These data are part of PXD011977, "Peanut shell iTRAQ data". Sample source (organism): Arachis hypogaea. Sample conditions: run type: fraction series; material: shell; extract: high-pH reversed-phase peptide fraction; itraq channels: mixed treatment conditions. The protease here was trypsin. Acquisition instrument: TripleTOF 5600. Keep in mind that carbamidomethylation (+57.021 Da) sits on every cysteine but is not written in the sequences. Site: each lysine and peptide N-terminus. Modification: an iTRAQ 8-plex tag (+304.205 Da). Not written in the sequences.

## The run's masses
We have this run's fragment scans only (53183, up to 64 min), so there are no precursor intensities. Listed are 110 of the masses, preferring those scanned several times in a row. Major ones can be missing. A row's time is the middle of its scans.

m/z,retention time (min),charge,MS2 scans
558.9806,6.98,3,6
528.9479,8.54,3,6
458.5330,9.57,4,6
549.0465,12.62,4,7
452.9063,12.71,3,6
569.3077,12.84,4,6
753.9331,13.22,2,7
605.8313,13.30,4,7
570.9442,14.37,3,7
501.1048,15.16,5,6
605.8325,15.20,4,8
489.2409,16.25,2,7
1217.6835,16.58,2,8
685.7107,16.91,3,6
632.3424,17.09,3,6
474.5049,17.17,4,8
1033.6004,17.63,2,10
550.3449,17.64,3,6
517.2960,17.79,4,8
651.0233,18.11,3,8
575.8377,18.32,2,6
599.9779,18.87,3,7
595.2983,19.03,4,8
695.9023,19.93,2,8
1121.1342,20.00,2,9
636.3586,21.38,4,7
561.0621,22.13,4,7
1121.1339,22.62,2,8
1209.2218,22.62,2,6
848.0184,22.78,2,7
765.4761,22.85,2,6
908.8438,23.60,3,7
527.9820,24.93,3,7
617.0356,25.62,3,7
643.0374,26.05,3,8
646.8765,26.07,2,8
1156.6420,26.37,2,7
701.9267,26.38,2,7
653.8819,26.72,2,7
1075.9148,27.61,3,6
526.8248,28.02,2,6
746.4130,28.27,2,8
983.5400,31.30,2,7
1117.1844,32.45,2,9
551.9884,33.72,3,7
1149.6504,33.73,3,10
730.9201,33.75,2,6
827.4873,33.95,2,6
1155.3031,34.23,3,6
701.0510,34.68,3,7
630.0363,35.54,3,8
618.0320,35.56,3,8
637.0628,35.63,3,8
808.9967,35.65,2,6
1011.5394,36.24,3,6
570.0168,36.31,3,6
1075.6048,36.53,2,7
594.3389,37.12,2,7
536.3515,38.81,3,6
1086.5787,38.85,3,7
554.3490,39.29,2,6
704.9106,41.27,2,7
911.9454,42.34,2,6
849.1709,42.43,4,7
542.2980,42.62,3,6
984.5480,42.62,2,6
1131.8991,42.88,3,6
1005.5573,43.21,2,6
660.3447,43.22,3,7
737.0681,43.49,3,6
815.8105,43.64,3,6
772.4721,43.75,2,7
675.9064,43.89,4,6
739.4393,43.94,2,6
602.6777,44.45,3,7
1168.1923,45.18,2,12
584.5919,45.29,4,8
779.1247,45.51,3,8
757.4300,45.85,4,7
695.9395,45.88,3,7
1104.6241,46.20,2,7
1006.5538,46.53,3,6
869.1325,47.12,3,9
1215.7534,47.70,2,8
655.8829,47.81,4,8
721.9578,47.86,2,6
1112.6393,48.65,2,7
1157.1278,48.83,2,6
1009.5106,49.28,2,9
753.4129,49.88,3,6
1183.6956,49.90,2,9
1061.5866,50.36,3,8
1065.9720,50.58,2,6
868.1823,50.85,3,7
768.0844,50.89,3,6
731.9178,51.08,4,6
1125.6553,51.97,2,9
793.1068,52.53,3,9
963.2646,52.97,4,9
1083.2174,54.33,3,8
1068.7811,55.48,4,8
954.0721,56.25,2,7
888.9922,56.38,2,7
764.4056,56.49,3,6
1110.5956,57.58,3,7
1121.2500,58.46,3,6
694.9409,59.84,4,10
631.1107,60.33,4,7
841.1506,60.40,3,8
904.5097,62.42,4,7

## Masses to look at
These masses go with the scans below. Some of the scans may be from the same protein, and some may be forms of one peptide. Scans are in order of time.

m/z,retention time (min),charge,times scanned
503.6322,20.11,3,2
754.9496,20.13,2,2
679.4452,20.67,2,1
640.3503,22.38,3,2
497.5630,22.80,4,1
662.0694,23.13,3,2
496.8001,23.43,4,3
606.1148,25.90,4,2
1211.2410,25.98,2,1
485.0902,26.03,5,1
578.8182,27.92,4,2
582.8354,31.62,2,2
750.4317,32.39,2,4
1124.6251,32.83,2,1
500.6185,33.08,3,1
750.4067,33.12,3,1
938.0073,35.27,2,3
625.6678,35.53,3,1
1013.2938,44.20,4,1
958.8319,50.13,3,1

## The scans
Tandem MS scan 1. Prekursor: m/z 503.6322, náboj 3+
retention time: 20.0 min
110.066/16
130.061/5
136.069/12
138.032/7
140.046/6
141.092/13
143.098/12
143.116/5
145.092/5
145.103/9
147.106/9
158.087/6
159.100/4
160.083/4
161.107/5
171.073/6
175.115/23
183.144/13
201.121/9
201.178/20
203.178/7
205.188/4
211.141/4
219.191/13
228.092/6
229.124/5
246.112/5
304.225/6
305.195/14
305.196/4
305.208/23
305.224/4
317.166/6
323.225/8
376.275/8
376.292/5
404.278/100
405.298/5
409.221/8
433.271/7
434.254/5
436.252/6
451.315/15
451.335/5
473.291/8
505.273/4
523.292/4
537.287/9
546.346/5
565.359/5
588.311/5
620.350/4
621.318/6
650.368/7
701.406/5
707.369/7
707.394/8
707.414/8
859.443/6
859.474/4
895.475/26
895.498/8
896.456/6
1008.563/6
Assigned peaks: {"409.221": "y3 +YAR", "537.287": "y4 +Q", "650.368": "y5 +L", "707.394": "y6 +G", "895.475": "y8 +ST", "1008.563": "y9 +I", "376.292": "a1", "246.112": "int(STG)"}
Leading candidate: VPISTGLQYAR (prob. 99%)

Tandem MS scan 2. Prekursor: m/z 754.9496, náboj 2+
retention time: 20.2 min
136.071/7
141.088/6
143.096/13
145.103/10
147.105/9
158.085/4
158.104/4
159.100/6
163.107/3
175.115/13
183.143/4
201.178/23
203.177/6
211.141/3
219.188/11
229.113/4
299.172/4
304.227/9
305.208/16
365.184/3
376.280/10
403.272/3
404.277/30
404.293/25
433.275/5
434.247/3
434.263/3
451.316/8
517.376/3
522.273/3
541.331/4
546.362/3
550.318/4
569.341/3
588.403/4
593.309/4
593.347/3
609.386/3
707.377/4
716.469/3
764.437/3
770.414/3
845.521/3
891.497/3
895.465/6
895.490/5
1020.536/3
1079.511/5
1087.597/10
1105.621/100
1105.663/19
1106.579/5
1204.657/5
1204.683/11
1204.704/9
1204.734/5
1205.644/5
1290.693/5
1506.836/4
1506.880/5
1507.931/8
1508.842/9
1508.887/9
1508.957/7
Assigned peaks: {"707.377": "y6", "895.465": "y8 +ST", "1105.621": "y10 +PI", "404.277": "b1 +V", "1087.597": "y10-18", "376.280": "a1", "299.172": "int(GLQ)"}
Leading candidate: VPISTGLQYAR (prob. 85%)

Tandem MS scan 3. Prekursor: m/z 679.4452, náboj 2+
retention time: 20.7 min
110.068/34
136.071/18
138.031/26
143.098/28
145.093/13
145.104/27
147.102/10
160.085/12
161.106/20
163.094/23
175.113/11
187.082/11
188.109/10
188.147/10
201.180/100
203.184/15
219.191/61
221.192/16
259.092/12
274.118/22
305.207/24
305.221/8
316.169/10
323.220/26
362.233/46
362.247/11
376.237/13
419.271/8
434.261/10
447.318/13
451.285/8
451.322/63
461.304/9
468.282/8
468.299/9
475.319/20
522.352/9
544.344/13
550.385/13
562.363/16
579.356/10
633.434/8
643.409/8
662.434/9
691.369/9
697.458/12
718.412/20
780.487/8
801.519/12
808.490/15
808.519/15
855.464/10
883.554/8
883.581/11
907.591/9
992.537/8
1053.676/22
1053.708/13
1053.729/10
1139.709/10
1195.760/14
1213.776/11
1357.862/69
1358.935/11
Assigned peaks: {"451.322": "y1 +K", "550.385": "y2 +V", "697.458": "y3 +F", "883.554": "y5 +SV", "362.233": "b1 +G", "475.319": "b2 +I", "808.490": "b5 +SVF", "544.344": "b3-18", "643.409": "b4-18", "447.318": "a2", "1357.862": "prec"}
Leading candidate: GISVFVK (prob. 55%)

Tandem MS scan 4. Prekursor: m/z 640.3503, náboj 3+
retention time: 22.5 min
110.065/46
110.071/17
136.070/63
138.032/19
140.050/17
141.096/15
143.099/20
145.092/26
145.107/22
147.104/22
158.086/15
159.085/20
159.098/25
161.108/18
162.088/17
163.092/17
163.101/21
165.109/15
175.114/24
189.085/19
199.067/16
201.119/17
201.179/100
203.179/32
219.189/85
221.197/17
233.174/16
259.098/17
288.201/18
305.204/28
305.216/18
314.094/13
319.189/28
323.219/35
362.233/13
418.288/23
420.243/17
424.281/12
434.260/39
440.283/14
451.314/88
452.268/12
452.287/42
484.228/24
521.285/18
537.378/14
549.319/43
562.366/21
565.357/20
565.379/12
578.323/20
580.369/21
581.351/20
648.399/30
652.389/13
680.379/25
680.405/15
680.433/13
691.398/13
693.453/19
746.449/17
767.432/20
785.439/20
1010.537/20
Assigned peaks: {"580.369": "y2 +EK", "693.453": "y3 +L", "452.287": "b1 +F", "565.379": "b2 +L", "680.405": "b3 +D", "767.432": "b4 +S", "537.378": "a2", "305.216": "intact tag"}
Leading candidate: FLDSQDSELEK (prob. 99%)

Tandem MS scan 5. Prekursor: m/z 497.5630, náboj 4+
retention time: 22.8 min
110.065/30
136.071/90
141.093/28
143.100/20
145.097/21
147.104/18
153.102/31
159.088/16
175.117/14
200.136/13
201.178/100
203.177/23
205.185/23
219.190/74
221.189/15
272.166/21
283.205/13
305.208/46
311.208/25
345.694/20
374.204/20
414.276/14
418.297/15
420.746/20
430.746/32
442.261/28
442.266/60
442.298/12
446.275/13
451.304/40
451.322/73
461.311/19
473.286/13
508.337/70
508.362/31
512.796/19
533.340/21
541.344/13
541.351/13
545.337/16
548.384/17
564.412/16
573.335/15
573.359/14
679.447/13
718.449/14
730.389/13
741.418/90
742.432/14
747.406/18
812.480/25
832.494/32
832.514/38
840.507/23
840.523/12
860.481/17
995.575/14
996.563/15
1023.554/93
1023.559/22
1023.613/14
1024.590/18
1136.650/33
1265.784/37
Assigned peaks: {"451.322": "y1 +K", "508.337": "y2 +G", "461.311": "b1 +R", "345.694": "b3^2+ +ND", "747.406": "b4 +G", "374.204": "b4^2+", "860.481": "b5 +I", "430.746": "b5^2+", "1023.554": "b6 +Y", "1136.650": "b7 +I", "718.449": "y4-17", "730.389": "b4-17", "832.494": "a5"}
Leading candidate: RNDGIYIINLGK selected as M+3 (prob. 95%)

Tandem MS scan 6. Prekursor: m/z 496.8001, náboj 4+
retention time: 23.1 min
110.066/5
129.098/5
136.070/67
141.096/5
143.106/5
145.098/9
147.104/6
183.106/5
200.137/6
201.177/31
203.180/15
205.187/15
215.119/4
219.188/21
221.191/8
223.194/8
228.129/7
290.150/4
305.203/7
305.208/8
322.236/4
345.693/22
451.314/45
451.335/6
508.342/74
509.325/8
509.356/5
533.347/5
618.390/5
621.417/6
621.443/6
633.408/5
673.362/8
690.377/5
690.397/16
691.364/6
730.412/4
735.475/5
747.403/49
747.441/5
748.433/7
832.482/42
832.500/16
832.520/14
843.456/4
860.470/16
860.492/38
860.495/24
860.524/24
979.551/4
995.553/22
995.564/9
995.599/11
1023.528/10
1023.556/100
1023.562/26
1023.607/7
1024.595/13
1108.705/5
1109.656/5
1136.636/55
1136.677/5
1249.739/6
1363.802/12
Assigned peaks: {"451.314": "y1 +K", "508.342": "y2 +G", "621.417": "y3 +L", "735.475": "y4 +N", "690.377": "b3 +RND", "345.693": "b3^2+", "747.403": "b4 +G", "860.492": "b5 +I", "1023.556": "b6 +Y", "1136.636": "b7 +I", "1249.739": "b8 +I", "673.362": "b3-17", "843.456": "b5-17", "730.412": "b10-17^2+", "995.553": "a6"}
Leading candidate: RNDGIYIINLGK (prob. 99%)

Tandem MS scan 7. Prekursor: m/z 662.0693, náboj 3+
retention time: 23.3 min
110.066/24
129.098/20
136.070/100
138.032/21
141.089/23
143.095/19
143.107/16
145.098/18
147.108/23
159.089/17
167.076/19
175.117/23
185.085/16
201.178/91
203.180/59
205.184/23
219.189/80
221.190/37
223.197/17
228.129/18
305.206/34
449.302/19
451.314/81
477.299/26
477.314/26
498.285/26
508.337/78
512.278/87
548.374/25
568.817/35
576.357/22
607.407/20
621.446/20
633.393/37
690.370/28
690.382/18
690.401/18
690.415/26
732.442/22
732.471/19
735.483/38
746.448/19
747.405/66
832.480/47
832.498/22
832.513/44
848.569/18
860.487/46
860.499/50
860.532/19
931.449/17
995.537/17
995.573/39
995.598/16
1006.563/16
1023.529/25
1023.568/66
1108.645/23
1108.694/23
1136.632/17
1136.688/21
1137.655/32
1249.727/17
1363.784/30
The same neutral mass as scan 6, in a different charge state and at about the same time. Shared peaks include that scan's b3, b4, b5, b6, b7, b8, y1 and y2.
Assigned peaks: {"451.314": "y1 +K", "508.337": "y2 +G", "690.382": "b3 +RND", "747.405": "b4 +G", "860.487": "b5 +I", "1023.568": "b6 +Y", "512.278": "b6^2+", "1136.632": "b7 +I", "568.817": "b7^2+", "1249.727": "b8 +I", "1108.645": "a7"}
Leading candidate: RNDGIYIINLGK (prob. 99%)

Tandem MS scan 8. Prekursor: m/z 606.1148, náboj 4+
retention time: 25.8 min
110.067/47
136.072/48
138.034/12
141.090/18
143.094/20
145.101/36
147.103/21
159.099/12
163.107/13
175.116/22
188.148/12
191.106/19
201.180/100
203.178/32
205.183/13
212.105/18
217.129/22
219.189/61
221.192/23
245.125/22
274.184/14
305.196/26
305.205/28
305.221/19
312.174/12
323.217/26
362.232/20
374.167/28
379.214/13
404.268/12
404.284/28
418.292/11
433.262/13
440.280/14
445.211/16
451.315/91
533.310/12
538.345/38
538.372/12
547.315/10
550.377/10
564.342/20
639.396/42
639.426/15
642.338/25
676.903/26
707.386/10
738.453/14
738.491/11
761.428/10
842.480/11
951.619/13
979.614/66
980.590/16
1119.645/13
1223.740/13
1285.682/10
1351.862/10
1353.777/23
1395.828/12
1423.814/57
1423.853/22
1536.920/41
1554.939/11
Assigned peaks: {"451.315": "y1 +K", "538.345": "y2 +S", "639.396": "y3 +T", "738.453": "y4 +V", "362.232": "b1 +G", "547.315": "b3 +AN", "979.614": "b4 +K", "1223.740": "b6 +PF", "676.903": "b7^2+ +E", "1423.814": "b8 +A", "1536.920": "b9 +I", "842.480": "b10^2+ +F", "980.590": "y6-18", "951.619": "a4", "374.167": "int(PFE)", "445.211": "int(PFEA)"}
Leading candidate: GANKPFEAIFVTSK (prob. 99%)

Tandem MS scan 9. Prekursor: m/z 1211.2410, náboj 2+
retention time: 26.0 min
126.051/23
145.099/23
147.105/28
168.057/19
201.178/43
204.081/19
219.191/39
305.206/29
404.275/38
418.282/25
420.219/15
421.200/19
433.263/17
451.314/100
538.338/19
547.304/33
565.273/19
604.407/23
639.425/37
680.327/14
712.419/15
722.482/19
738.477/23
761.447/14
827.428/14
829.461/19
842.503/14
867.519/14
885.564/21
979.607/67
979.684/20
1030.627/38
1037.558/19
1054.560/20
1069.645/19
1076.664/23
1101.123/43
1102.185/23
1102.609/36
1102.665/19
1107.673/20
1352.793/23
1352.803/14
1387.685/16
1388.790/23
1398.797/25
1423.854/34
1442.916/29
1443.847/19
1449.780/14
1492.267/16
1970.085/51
The same neutral mass as scan 8, in a different charge state and at about the same time. The peaks in common include that scan's b3, b4, y1 and y2.
Assigned peaks: {"451.314": "y1 +K", "538.338": "y2 +S", "738.477": "y4 +VT", "1069.645": "y7 +AIF", "433.263": "b2 +GA", "547.304": "b3 +N", "979.607": "b4 +K", "1076.664": "b5 +P", "1352.793": "b7 +FE", "712.419": "b8^2+ +A", "842.503": "b10^2+ +IF", "867.519": "y5-18"}
Leading candidate: GANKPFEAIFVTSK (prob. 99%)

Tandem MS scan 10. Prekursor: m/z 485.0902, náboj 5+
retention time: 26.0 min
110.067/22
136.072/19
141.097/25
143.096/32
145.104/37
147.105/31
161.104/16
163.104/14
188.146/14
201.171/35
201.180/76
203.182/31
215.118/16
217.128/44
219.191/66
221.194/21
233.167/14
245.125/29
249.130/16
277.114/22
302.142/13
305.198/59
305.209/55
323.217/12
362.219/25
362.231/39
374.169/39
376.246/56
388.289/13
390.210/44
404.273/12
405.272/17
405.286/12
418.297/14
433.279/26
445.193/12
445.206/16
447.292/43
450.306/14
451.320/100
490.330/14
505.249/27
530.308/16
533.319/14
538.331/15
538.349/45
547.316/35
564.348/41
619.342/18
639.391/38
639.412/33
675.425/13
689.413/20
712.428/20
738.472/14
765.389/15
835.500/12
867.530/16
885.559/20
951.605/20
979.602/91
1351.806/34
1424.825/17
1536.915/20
The same neutral mass as scan 8, in a different charge state and at about the same time. Recurring here: scan 8's b1, b3, b4, b9, y1, y2 and y3.
Assigned peaks: {"451.320": "y1 +K", "538.349": "y2 +S", "639.391": "y3 +T", "738.472": "y4 +V", "362.231": "b1 +G", "433.279": "b2 +A", "547.316": "b3 +N", "979.602": "b4 +K", "1536.915": "b9", "867.530": "y5-18", "1424.825": "y10-18", "405.272": "a2", "374.169": "int(PFE)", "445.206": "int(PFEA)"}
Leading candidate: GANKPFEAIFVTSK (prob. 99%)

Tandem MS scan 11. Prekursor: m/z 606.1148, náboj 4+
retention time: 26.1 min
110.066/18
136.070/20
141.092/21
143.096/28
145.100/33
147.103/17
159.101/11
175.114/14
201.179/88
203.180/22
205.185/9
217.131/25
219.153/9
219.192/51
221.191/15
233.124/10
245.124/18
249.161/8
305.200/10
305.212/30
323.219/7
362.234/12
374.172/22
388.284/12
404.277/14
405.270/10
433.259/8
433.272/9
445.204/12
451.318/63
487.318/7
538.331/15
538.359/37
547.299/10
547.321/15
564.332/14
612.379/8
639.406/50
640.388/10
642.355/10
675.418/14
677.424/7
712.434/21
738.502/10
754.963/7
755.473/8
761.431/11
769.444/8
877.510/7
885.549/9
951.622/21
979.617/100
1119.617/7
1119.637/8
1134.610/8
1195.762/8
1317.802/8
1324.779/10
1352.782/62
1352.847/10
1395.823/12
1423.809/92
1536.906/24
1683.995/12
The same precursor as scan 8 and at about the same time. The peaks in common include scan 8's b1, b3, b4, b8, b9, y1 and y3.
Assigned peaks: {"451.318": "y1 +K", "538.359": "y2 +S", "639.406": "y3 +T", "885.549": "y5 +FV", "362.234": "b1 +G", "433.272": "b2 +A", "547.321": "b3 +N", "979.617": "b4 +K", "612.379": "b6^2+ +PF", "1352.782": "b7 +E", "1423.809": "b8 +A", "1536.906": "b9 +I", "1683.995": "b10 +F", "405.270": "a2", "951.622": "a4", "1395.823": "a8", "374.172": "int(PFE)", "305.212": "intact tag"}
Leading candidate: GANKPFEAIFVTSK (prob. 99%)

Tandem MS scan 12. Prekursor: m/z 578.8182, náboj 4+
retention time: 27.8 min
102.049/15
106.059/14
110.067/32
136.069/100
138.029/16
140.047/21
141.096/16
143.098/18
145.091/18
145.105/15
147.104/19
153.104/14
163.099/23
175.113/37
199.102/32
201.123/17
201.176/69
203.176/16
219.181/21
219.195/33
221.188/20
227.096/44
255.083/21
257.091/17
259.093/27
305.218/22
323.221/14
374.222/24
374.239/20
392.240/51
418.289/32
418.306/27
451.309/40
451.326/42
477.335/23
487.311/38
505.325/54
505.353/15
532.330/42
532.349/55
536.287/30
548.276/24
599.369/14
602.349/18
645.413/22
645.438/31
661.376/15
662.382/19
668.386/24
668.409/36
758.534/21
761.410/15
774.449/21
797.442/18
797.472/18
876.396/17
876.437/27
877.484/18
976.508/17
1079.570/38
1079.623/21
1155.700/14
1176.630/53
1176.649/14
Assigned peaks: -
Leading candidate: unassigned

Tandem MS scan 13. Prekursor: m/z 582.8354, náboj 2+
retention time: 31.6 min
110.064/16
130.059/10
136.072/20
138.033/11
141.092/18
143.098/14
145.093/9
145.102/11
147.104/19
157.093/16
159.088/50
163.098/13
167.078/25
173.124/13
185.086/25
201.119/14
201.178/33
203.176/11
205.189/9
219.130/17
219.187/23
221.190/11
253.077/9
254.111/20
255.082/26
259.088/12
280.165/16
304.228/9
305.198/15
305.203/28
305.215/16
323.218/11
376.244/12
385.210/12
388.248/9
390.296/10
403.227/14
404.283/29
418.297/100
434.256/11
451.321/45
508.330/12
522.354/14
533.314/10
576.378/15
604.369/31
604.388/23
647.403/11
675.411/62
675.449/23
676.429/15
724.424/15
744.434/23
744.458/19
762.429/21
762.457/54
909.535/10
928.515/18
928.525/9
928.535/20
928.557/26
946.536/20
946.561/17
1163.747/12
Assigned peaks: {"219.130": "y2 +LS", "418.297": "b1 +L", "604.369": "b2 +W", "675.411": "b3 +A", "762.457": "b4 +S", "946.536": "b6 +PS", "385.210": "y4-18", "744.434": "b4-18", "928.515": "b6-18", "390.296": "a1", "576.378": "a2", "305.215": "intact tag"}
Leading candidate: LWASPSLS (prob. 95%)

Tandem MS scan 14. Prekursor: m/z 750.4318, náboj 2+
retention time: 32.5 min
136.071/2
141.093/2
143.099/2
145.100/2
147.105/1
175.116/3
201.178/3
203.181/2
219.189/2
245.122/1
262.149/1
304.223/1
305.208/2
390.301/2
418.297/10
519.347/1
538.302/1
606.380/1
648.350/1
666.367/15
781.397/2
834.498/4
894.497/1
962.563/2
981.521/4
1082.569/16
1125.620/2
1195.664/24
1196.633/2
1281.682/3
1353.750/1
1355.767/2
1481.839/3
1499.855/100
Assigned peaks: {"175.116": "y1 +R", "262.149": "y2 +S", "538.302": "y4 +YI", "666.367": "y5 +Q", "781.397": "y6 +D", "981.521": "y8 +SL", "1082.569": "y9 +T", "418.297": "b1 +L", "519.347": "b2 +T", "606.380": "b3 +S", "834.498": "b5 +LD", "962.563": "b6 +Q", "1125.620": "b7 +Y", "245.122": "y2-17", "648.350": "y5-18", "390.301": "a1", "1499.855": "prec"}
Leading candidate: LTSLDQYISR (prob. 99%)

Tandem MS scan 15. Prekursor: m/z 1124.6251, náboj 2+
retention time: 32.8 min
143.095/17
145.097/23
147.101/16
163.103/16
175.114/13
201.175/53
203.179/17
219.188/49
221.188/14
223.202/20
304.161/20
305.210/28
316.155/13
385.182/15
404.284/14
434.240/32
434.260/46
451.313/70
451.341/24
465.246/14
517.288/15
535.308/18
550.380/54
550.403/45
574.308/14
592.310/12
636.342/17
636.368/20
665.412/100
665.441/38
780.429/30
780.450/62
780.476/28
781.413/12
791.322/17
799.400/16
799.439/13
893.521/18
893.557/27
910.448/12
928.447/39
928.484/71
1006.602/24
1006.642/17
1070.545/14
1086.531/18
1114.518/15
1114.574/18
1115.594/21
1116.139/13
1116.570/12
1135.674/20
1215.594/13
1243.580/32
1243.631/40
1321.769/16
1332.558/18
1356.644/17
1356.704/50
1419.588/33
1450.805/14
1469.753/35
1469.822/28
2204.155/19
Assigned peaks: {"451.313": "y1 +K", "550.380": "y2 +V", "665.412": "y3 +D", "434.260": "b1 +E", "535.308": "b2 +T", "636.342": "b3 +T", "799.400": "b4 +Y", "928.447": "b5 +E", "1114.518": "b6 +W", "1243.580": "b7 +E", "1356.644": "b8 +L", "1469.753": "b9 +L", "517.288": "b2-18", "781.413": "b4-18", "910.448": "b5-18", "1086.531": "a6", "1115.594": "prec-18^2+", "305.210": "intact tag"}
Leading candidate: ETTYEWELLNDVK (prob. 99%)

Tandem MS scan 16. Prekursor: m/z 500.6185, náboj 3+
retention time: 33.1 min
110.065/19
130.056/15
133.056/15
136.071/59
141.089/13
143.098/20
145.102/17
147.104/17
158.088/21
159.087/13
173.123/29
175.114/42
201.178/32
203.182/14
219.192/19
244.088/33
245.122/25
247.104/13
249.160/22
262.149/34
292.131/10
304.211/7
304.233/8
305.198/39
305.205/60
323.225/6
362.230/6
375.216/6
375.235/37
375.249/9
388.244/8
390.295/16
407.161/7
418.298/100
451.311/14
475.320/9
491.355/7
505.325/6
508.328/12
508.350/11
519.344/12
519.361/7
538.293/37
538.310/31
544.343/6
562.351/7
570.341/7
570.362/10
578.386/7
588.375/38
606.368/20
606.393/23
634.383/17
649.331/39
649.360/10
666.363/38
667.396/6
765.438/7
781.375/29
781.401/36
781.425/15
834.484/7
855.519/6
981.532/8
Same neutral mass as scan 14, in a different charge state. Shared peaks include that scan's b1, b2, b3, b5, y2, y4 and y5.
Assigned peaks: {"262.149": "y2 +SR", "375.235": "y3 +I", "538.293": "y4 +Y", "666.363": "y5 +Q", "781.375": "y6 +D", "418.298": "b1 +L", "519.344": "b2 +T", "606.368": "b3 +S", "834.484": "b5 +LD", "245.122": "y2-17", "649.331": "y5-17", "588.375": "b3-18", "390.295": "a1", "491.355": "a2", "578.386": "a3"}
Leading candidate: LTSLDQYISR (prob. 99%)

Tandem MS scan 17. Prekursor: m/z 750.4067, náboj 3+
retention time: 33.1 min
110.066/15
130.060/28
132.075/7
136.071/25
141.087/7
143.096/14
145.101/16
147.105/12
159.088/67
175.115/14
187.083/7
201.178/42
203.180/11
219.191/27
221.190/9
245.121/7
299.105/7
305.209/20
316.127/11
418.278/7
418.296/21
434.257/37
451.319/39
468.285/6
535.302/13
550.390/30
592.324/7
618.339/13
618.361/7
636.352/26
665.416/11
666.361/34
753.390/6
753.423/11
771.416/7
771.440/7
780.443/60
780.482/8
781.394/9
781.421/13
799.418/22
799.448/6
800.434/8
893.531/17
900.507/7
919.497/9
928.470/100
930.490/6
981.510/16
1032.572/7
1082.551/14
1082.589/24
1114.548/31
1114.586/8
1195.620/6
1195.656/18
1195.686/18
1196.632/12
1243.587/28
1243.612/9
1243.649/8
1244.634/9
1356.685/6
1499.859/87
Relative to scan 15, the neutral mass is about 0.96 Da heavier. Shared peaks include scan 15's b1, b2, b3, b4, b7, y1, y2 and y3.
Assigned peaks: {"451.319": "y1 +K", "550.390": "y2 +V", "665.416": "y3 +D", "780.443": "y4 +N(+0.98)", "893.531": "y5 +L", "434.257": "b1 +E", "535.302": "b2 +T", "636.352": "b3 +T", "799.418": "b4 +Y", "928.470": "b5 +E", "1114.548": "b6 +W", "1243.587": "b7 +E", "1356.685": "b8 +L", "618.339": "b3-18", "781.394": "b4-18"}
Leading candidate: ETTYEWELLN(+0.98)DVK (prob. 99%)

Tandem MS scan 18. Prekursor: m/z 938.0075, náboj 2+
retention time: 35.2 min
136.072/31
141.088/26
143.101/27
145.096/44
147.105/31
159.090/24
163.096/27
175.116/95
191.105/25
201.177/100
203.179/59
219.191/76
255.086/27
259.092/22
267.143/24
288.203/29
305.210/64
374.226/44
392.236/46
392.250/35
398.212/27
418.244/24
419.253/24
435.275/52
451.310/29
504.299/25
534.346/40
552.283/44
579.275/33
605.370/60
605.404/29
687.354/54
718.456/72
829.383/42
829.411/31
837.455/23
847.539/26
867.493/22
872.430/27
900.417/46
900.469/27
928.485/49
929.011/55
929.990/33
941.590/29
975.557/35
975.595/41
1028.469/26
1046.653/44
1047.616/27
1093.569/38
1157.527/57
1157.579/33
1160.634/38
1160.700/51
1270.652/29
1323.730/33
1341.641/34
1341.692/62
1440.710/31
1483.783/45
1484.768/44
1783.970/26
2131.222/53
Assigned peaks: {"175.116": "y1 +R", "288.203": "y2 +L", "435.275": "y3 +F", "534.346": "y4 +V", "605.370": "y5 +A", "718.456": "y6 +I", "975.557": "y8 +QE", "1160.634": "y10 +NA", "1323.730": "y11 +Y", "392.250": "b1 +S", "552.283": "b2 +C", "829.383": "b4 +YN", "900.417": "b5 +A", "1028.469": "b6 +Q", "1157.527": "b7 +E", "1341.641": "b9 +IA", "1440.710": "b10 +V", "418.244": "y3-17", "687.354": "a3", "872.430": "a5"}
Leading candidate: SCYNAQEIAVFLR (prob. 99%)

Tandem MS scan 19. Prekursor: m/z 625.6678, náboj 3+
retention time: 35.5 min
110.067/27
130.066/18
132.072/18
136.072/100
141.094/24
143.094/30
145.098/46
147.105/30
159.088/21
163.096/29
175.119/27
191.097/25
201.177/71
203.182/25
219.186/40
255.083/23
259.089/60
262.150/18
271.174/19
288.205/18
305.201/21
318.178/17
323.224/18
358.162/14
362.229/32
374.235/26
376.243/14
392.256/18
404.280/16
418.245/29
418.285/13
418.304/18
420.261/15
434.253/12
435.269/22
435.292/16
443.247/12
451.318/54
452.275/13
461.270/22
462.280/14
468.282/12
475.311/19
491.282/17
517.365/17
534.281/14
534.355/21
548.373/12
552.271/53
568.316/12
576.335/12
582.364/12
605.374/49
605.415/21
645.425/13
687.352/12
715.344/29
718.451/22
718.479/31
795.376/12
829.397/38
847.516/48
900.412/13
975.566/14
Same neutral mass as scan 18, at another charge and at about the same time. Shared peaks include that scan's b4, b5, y1, y2, y3, y5, y6 and y8.
Assigned peaks: {"175.119": "y1 +R", "288.205": "y2 +L", "435.269": "y3 +F", "605.374": "y5 +AV", "718.451": "y6 +I", "847.516": "y7 +E", "975.566": "y8 +Q", "552.271": "b2 +SC", "715.344": "b3 +Y", "829.397": "b4 +N", "900.412": "b5 +A", "271.174": "y2-17", "418.245": "y3-17", "687.352": "a3"}
Leading candidate: SCYNAQEIAVFLR (prob. 99%)

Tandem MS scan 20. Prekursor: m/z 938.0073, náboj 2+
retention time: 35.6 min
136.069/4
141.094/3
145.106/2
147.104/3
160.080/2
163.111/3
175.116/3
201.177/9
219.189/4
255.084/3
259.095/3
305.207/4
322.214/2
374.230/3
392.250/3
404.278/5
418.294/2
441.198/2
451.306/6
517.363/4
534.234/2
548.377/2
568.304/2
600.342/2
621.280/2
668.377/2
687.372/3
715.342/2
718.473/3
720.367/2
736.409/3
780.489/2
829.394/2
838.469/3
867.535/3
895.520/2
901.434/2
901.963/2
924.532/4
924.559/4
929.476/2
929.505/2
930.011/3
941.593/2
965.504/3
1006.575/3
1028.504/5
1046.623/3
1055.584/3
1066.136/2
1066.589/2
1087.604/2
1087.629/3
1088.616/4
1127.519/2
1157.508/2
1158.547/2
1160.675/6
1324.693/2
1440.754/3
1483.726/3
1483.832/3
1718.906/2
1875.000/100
Same precursor as scan 18 and at about the same time. Recurring here: that scan's b1, b4, b7 and y1.
Assigned peaks: {"175.116": "y1 +R", "718.473": "y6", "1483.726": "y12", "392.250": "b1 +S", "715.342": "b3 +CY", "829.394": "b4 +N", "1157.508": "b7 +AQE", "929.476": "prec-17^2+"}
Leading candidate: SCYNAQEIAVFLR (prob. 90%)

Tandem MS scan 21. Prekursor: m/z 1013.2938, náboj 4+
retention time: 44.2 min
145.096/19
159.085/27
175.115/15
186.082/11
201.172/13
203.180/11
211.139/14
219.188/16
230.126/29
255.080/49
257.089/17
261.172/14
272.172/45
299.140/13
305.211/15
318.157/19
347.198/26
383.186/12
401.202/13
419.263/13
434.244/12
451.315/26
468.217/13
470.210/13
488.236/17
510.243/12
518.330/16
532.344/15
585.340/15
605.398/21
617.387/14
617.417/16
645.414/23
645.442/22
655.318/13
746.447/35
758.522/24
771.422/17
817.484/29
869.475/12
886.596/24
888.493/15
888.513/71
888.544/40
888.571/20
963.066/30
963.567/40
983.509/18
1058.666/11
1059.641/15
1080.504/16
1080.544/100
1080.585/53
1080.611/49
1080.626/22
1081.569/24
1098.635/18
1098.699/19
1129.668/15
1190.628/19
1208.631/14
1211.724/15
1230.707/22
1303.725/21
Assigned peaks: {"272.172": "y2 +PR", "585.340": "y5 +AIE", "771.422": "y6 +W", "983.509": "y8 +PD", "1080.544": "y9 +P", "1208.631": "y10 +Q", "518.330": "b3 +GVG", "617.387": "b4 +V", "746.447": "b5 +E", "817.484": "b6 +A", "888.513": "b7 +A", "1098.635": "b9 +PL", "1211.724": "b10 +L", "1080.626": "b9-18"}
Leading candidate: GVGVEAAPLLGQTQQSTQVGGGQSTWQPPDWAIEPR (prob. 90%)

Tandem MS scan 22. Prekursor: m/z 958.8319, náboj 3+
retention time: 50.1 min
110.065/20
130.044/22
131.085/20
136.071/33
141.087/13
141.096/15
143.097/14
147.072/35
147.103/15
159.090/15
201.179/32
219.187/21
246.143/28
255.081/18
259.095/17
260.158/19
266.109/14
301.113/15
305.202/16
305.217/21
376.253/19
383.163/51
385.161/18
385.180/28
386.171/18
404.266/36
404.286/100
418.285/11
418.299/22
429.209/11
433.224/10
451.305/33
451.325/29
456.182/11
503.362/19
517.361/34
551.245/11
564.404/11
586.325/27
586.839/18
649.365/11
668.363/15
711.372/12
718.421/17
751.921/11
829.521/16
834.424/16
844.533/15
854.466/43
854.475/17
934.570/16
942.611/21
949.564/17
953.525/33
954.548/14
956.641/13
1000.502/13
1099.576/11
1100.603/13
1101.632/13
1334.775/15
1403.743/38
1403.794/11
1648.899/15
Assigned peaks: {"260.158": "y2 +IQ", "404.286": "b1 +V", "854.466": "b5", "953.525": "b6 +V", "1100.603": "b7 +F", "586.325": "b8^2+ +A", "711.372": "b10^2+ +YS", "1403.743": "b10-18", "301.113": "int(QGD)", "429.209": "int(SVQN)"}
Leading candidate: VPSEHVFAYSVQNFIQGDEYIQ (prob. 90%)

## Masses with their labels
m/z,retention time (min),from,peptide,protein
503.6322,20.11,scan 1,VPISTGLQYAR,acylaminoacyl-peptidase (A0A445AJ02)
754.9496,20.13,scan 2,VPISTGLQYAR,acylaminoacyl-peptidase (A0A445AJ02)
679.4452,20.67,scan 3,GISVFVK (uncertain),-
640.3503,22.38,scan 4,FLDSQDSELEK,O-fucosyltransferase family protein (A0A444XBP1)
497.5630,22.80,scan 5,RNDGIYIINLGK selected as M+3,Small ribosomal subunit protein uS2 (A0A445BC00)
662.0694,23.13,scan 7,RNDGIYIINLGK,Small ribosomal subunit protein uS2 (A0A445BC00)
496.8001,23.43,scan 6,RNDGIYIINLGK,Small ribosomal subunit protein uS2 (A0A445BC00)
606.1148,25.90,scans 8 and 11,GANKPFEAIFVTSK,acylaminoacyl-peptidase (A0A445AJ02)
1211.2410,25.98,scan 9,GANKPFEAIFVTSK,acylaminoacyl-peptidase (A0A445AJ02)
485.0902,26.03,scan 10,GANKPFEAIFVTSK,acylaminoacyl-peptidase (A0A445AJ02)
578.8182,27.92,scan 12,unassigned,-
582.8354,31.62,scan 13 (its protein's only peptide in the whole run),LWASPSLS,Anaphase-promoting complex subunit 4 WD40 domain-containing protein (A0A445DE04) (rests on one peptide)
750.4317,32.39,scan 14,LTSLDQYISR,Endoplasmin homolog (A0A445CCH7)
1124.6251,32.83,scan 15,ETTYEWELLNDVK,Endoplasmin homolog (A0A445CCH7)
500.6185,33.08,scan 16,LTSLDQYISR,Endoplasmin homolog (A0A445CCH7)
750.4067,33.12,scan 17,ETTYEWELLN(+0.98)DVK,Endoplasmin homolog (A0A445CCH7)
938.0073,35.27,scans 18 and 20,SCYNAQEIAVFLR,O-fucosyltransferase family protein (A0A444XBP1)
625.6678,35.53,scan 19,SCYNAQEIAVFLR,O-fucosyltransferase family protein (A0A444XBP1)
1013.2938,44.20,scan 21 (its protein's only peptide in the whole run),GVGVEAAPLLGQTQQSTQVGGGQSTWQPPDWAIEPR,FHA domain-containing protein (A0A445DJ60) (rests on one peptide)
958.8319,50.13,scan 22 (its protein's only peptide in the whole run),VPSEHVFAYSVQNFIQGDEYIQ,pectinesterase (A0A445DSJ9) (rests on one peptide)

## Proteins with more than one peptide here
- Scans 1, 2, 8, 9, 10 and 11: 2 peptides of acylaminoacyl-peptidase (Ahy_B02g060597, A0A445AJ02). These scans cover residues 517-530 and 719-729 of its 772 residues.
- Scans 4, 18, 19 and 20: 2 peptides of O-fucosyltransferase family protein (Ahy_B09g094593, A0A444XBP1). These scans cover residues 278-290 and 336-346 of its 442 residues.
- Scans 14, 15, 16 and 17: 2 peptides of Endoplasmin homolog (Ahy_A07g034704, A0A445CCH7). These scans cover residues 332-344 and 549-558 of its 805 residues.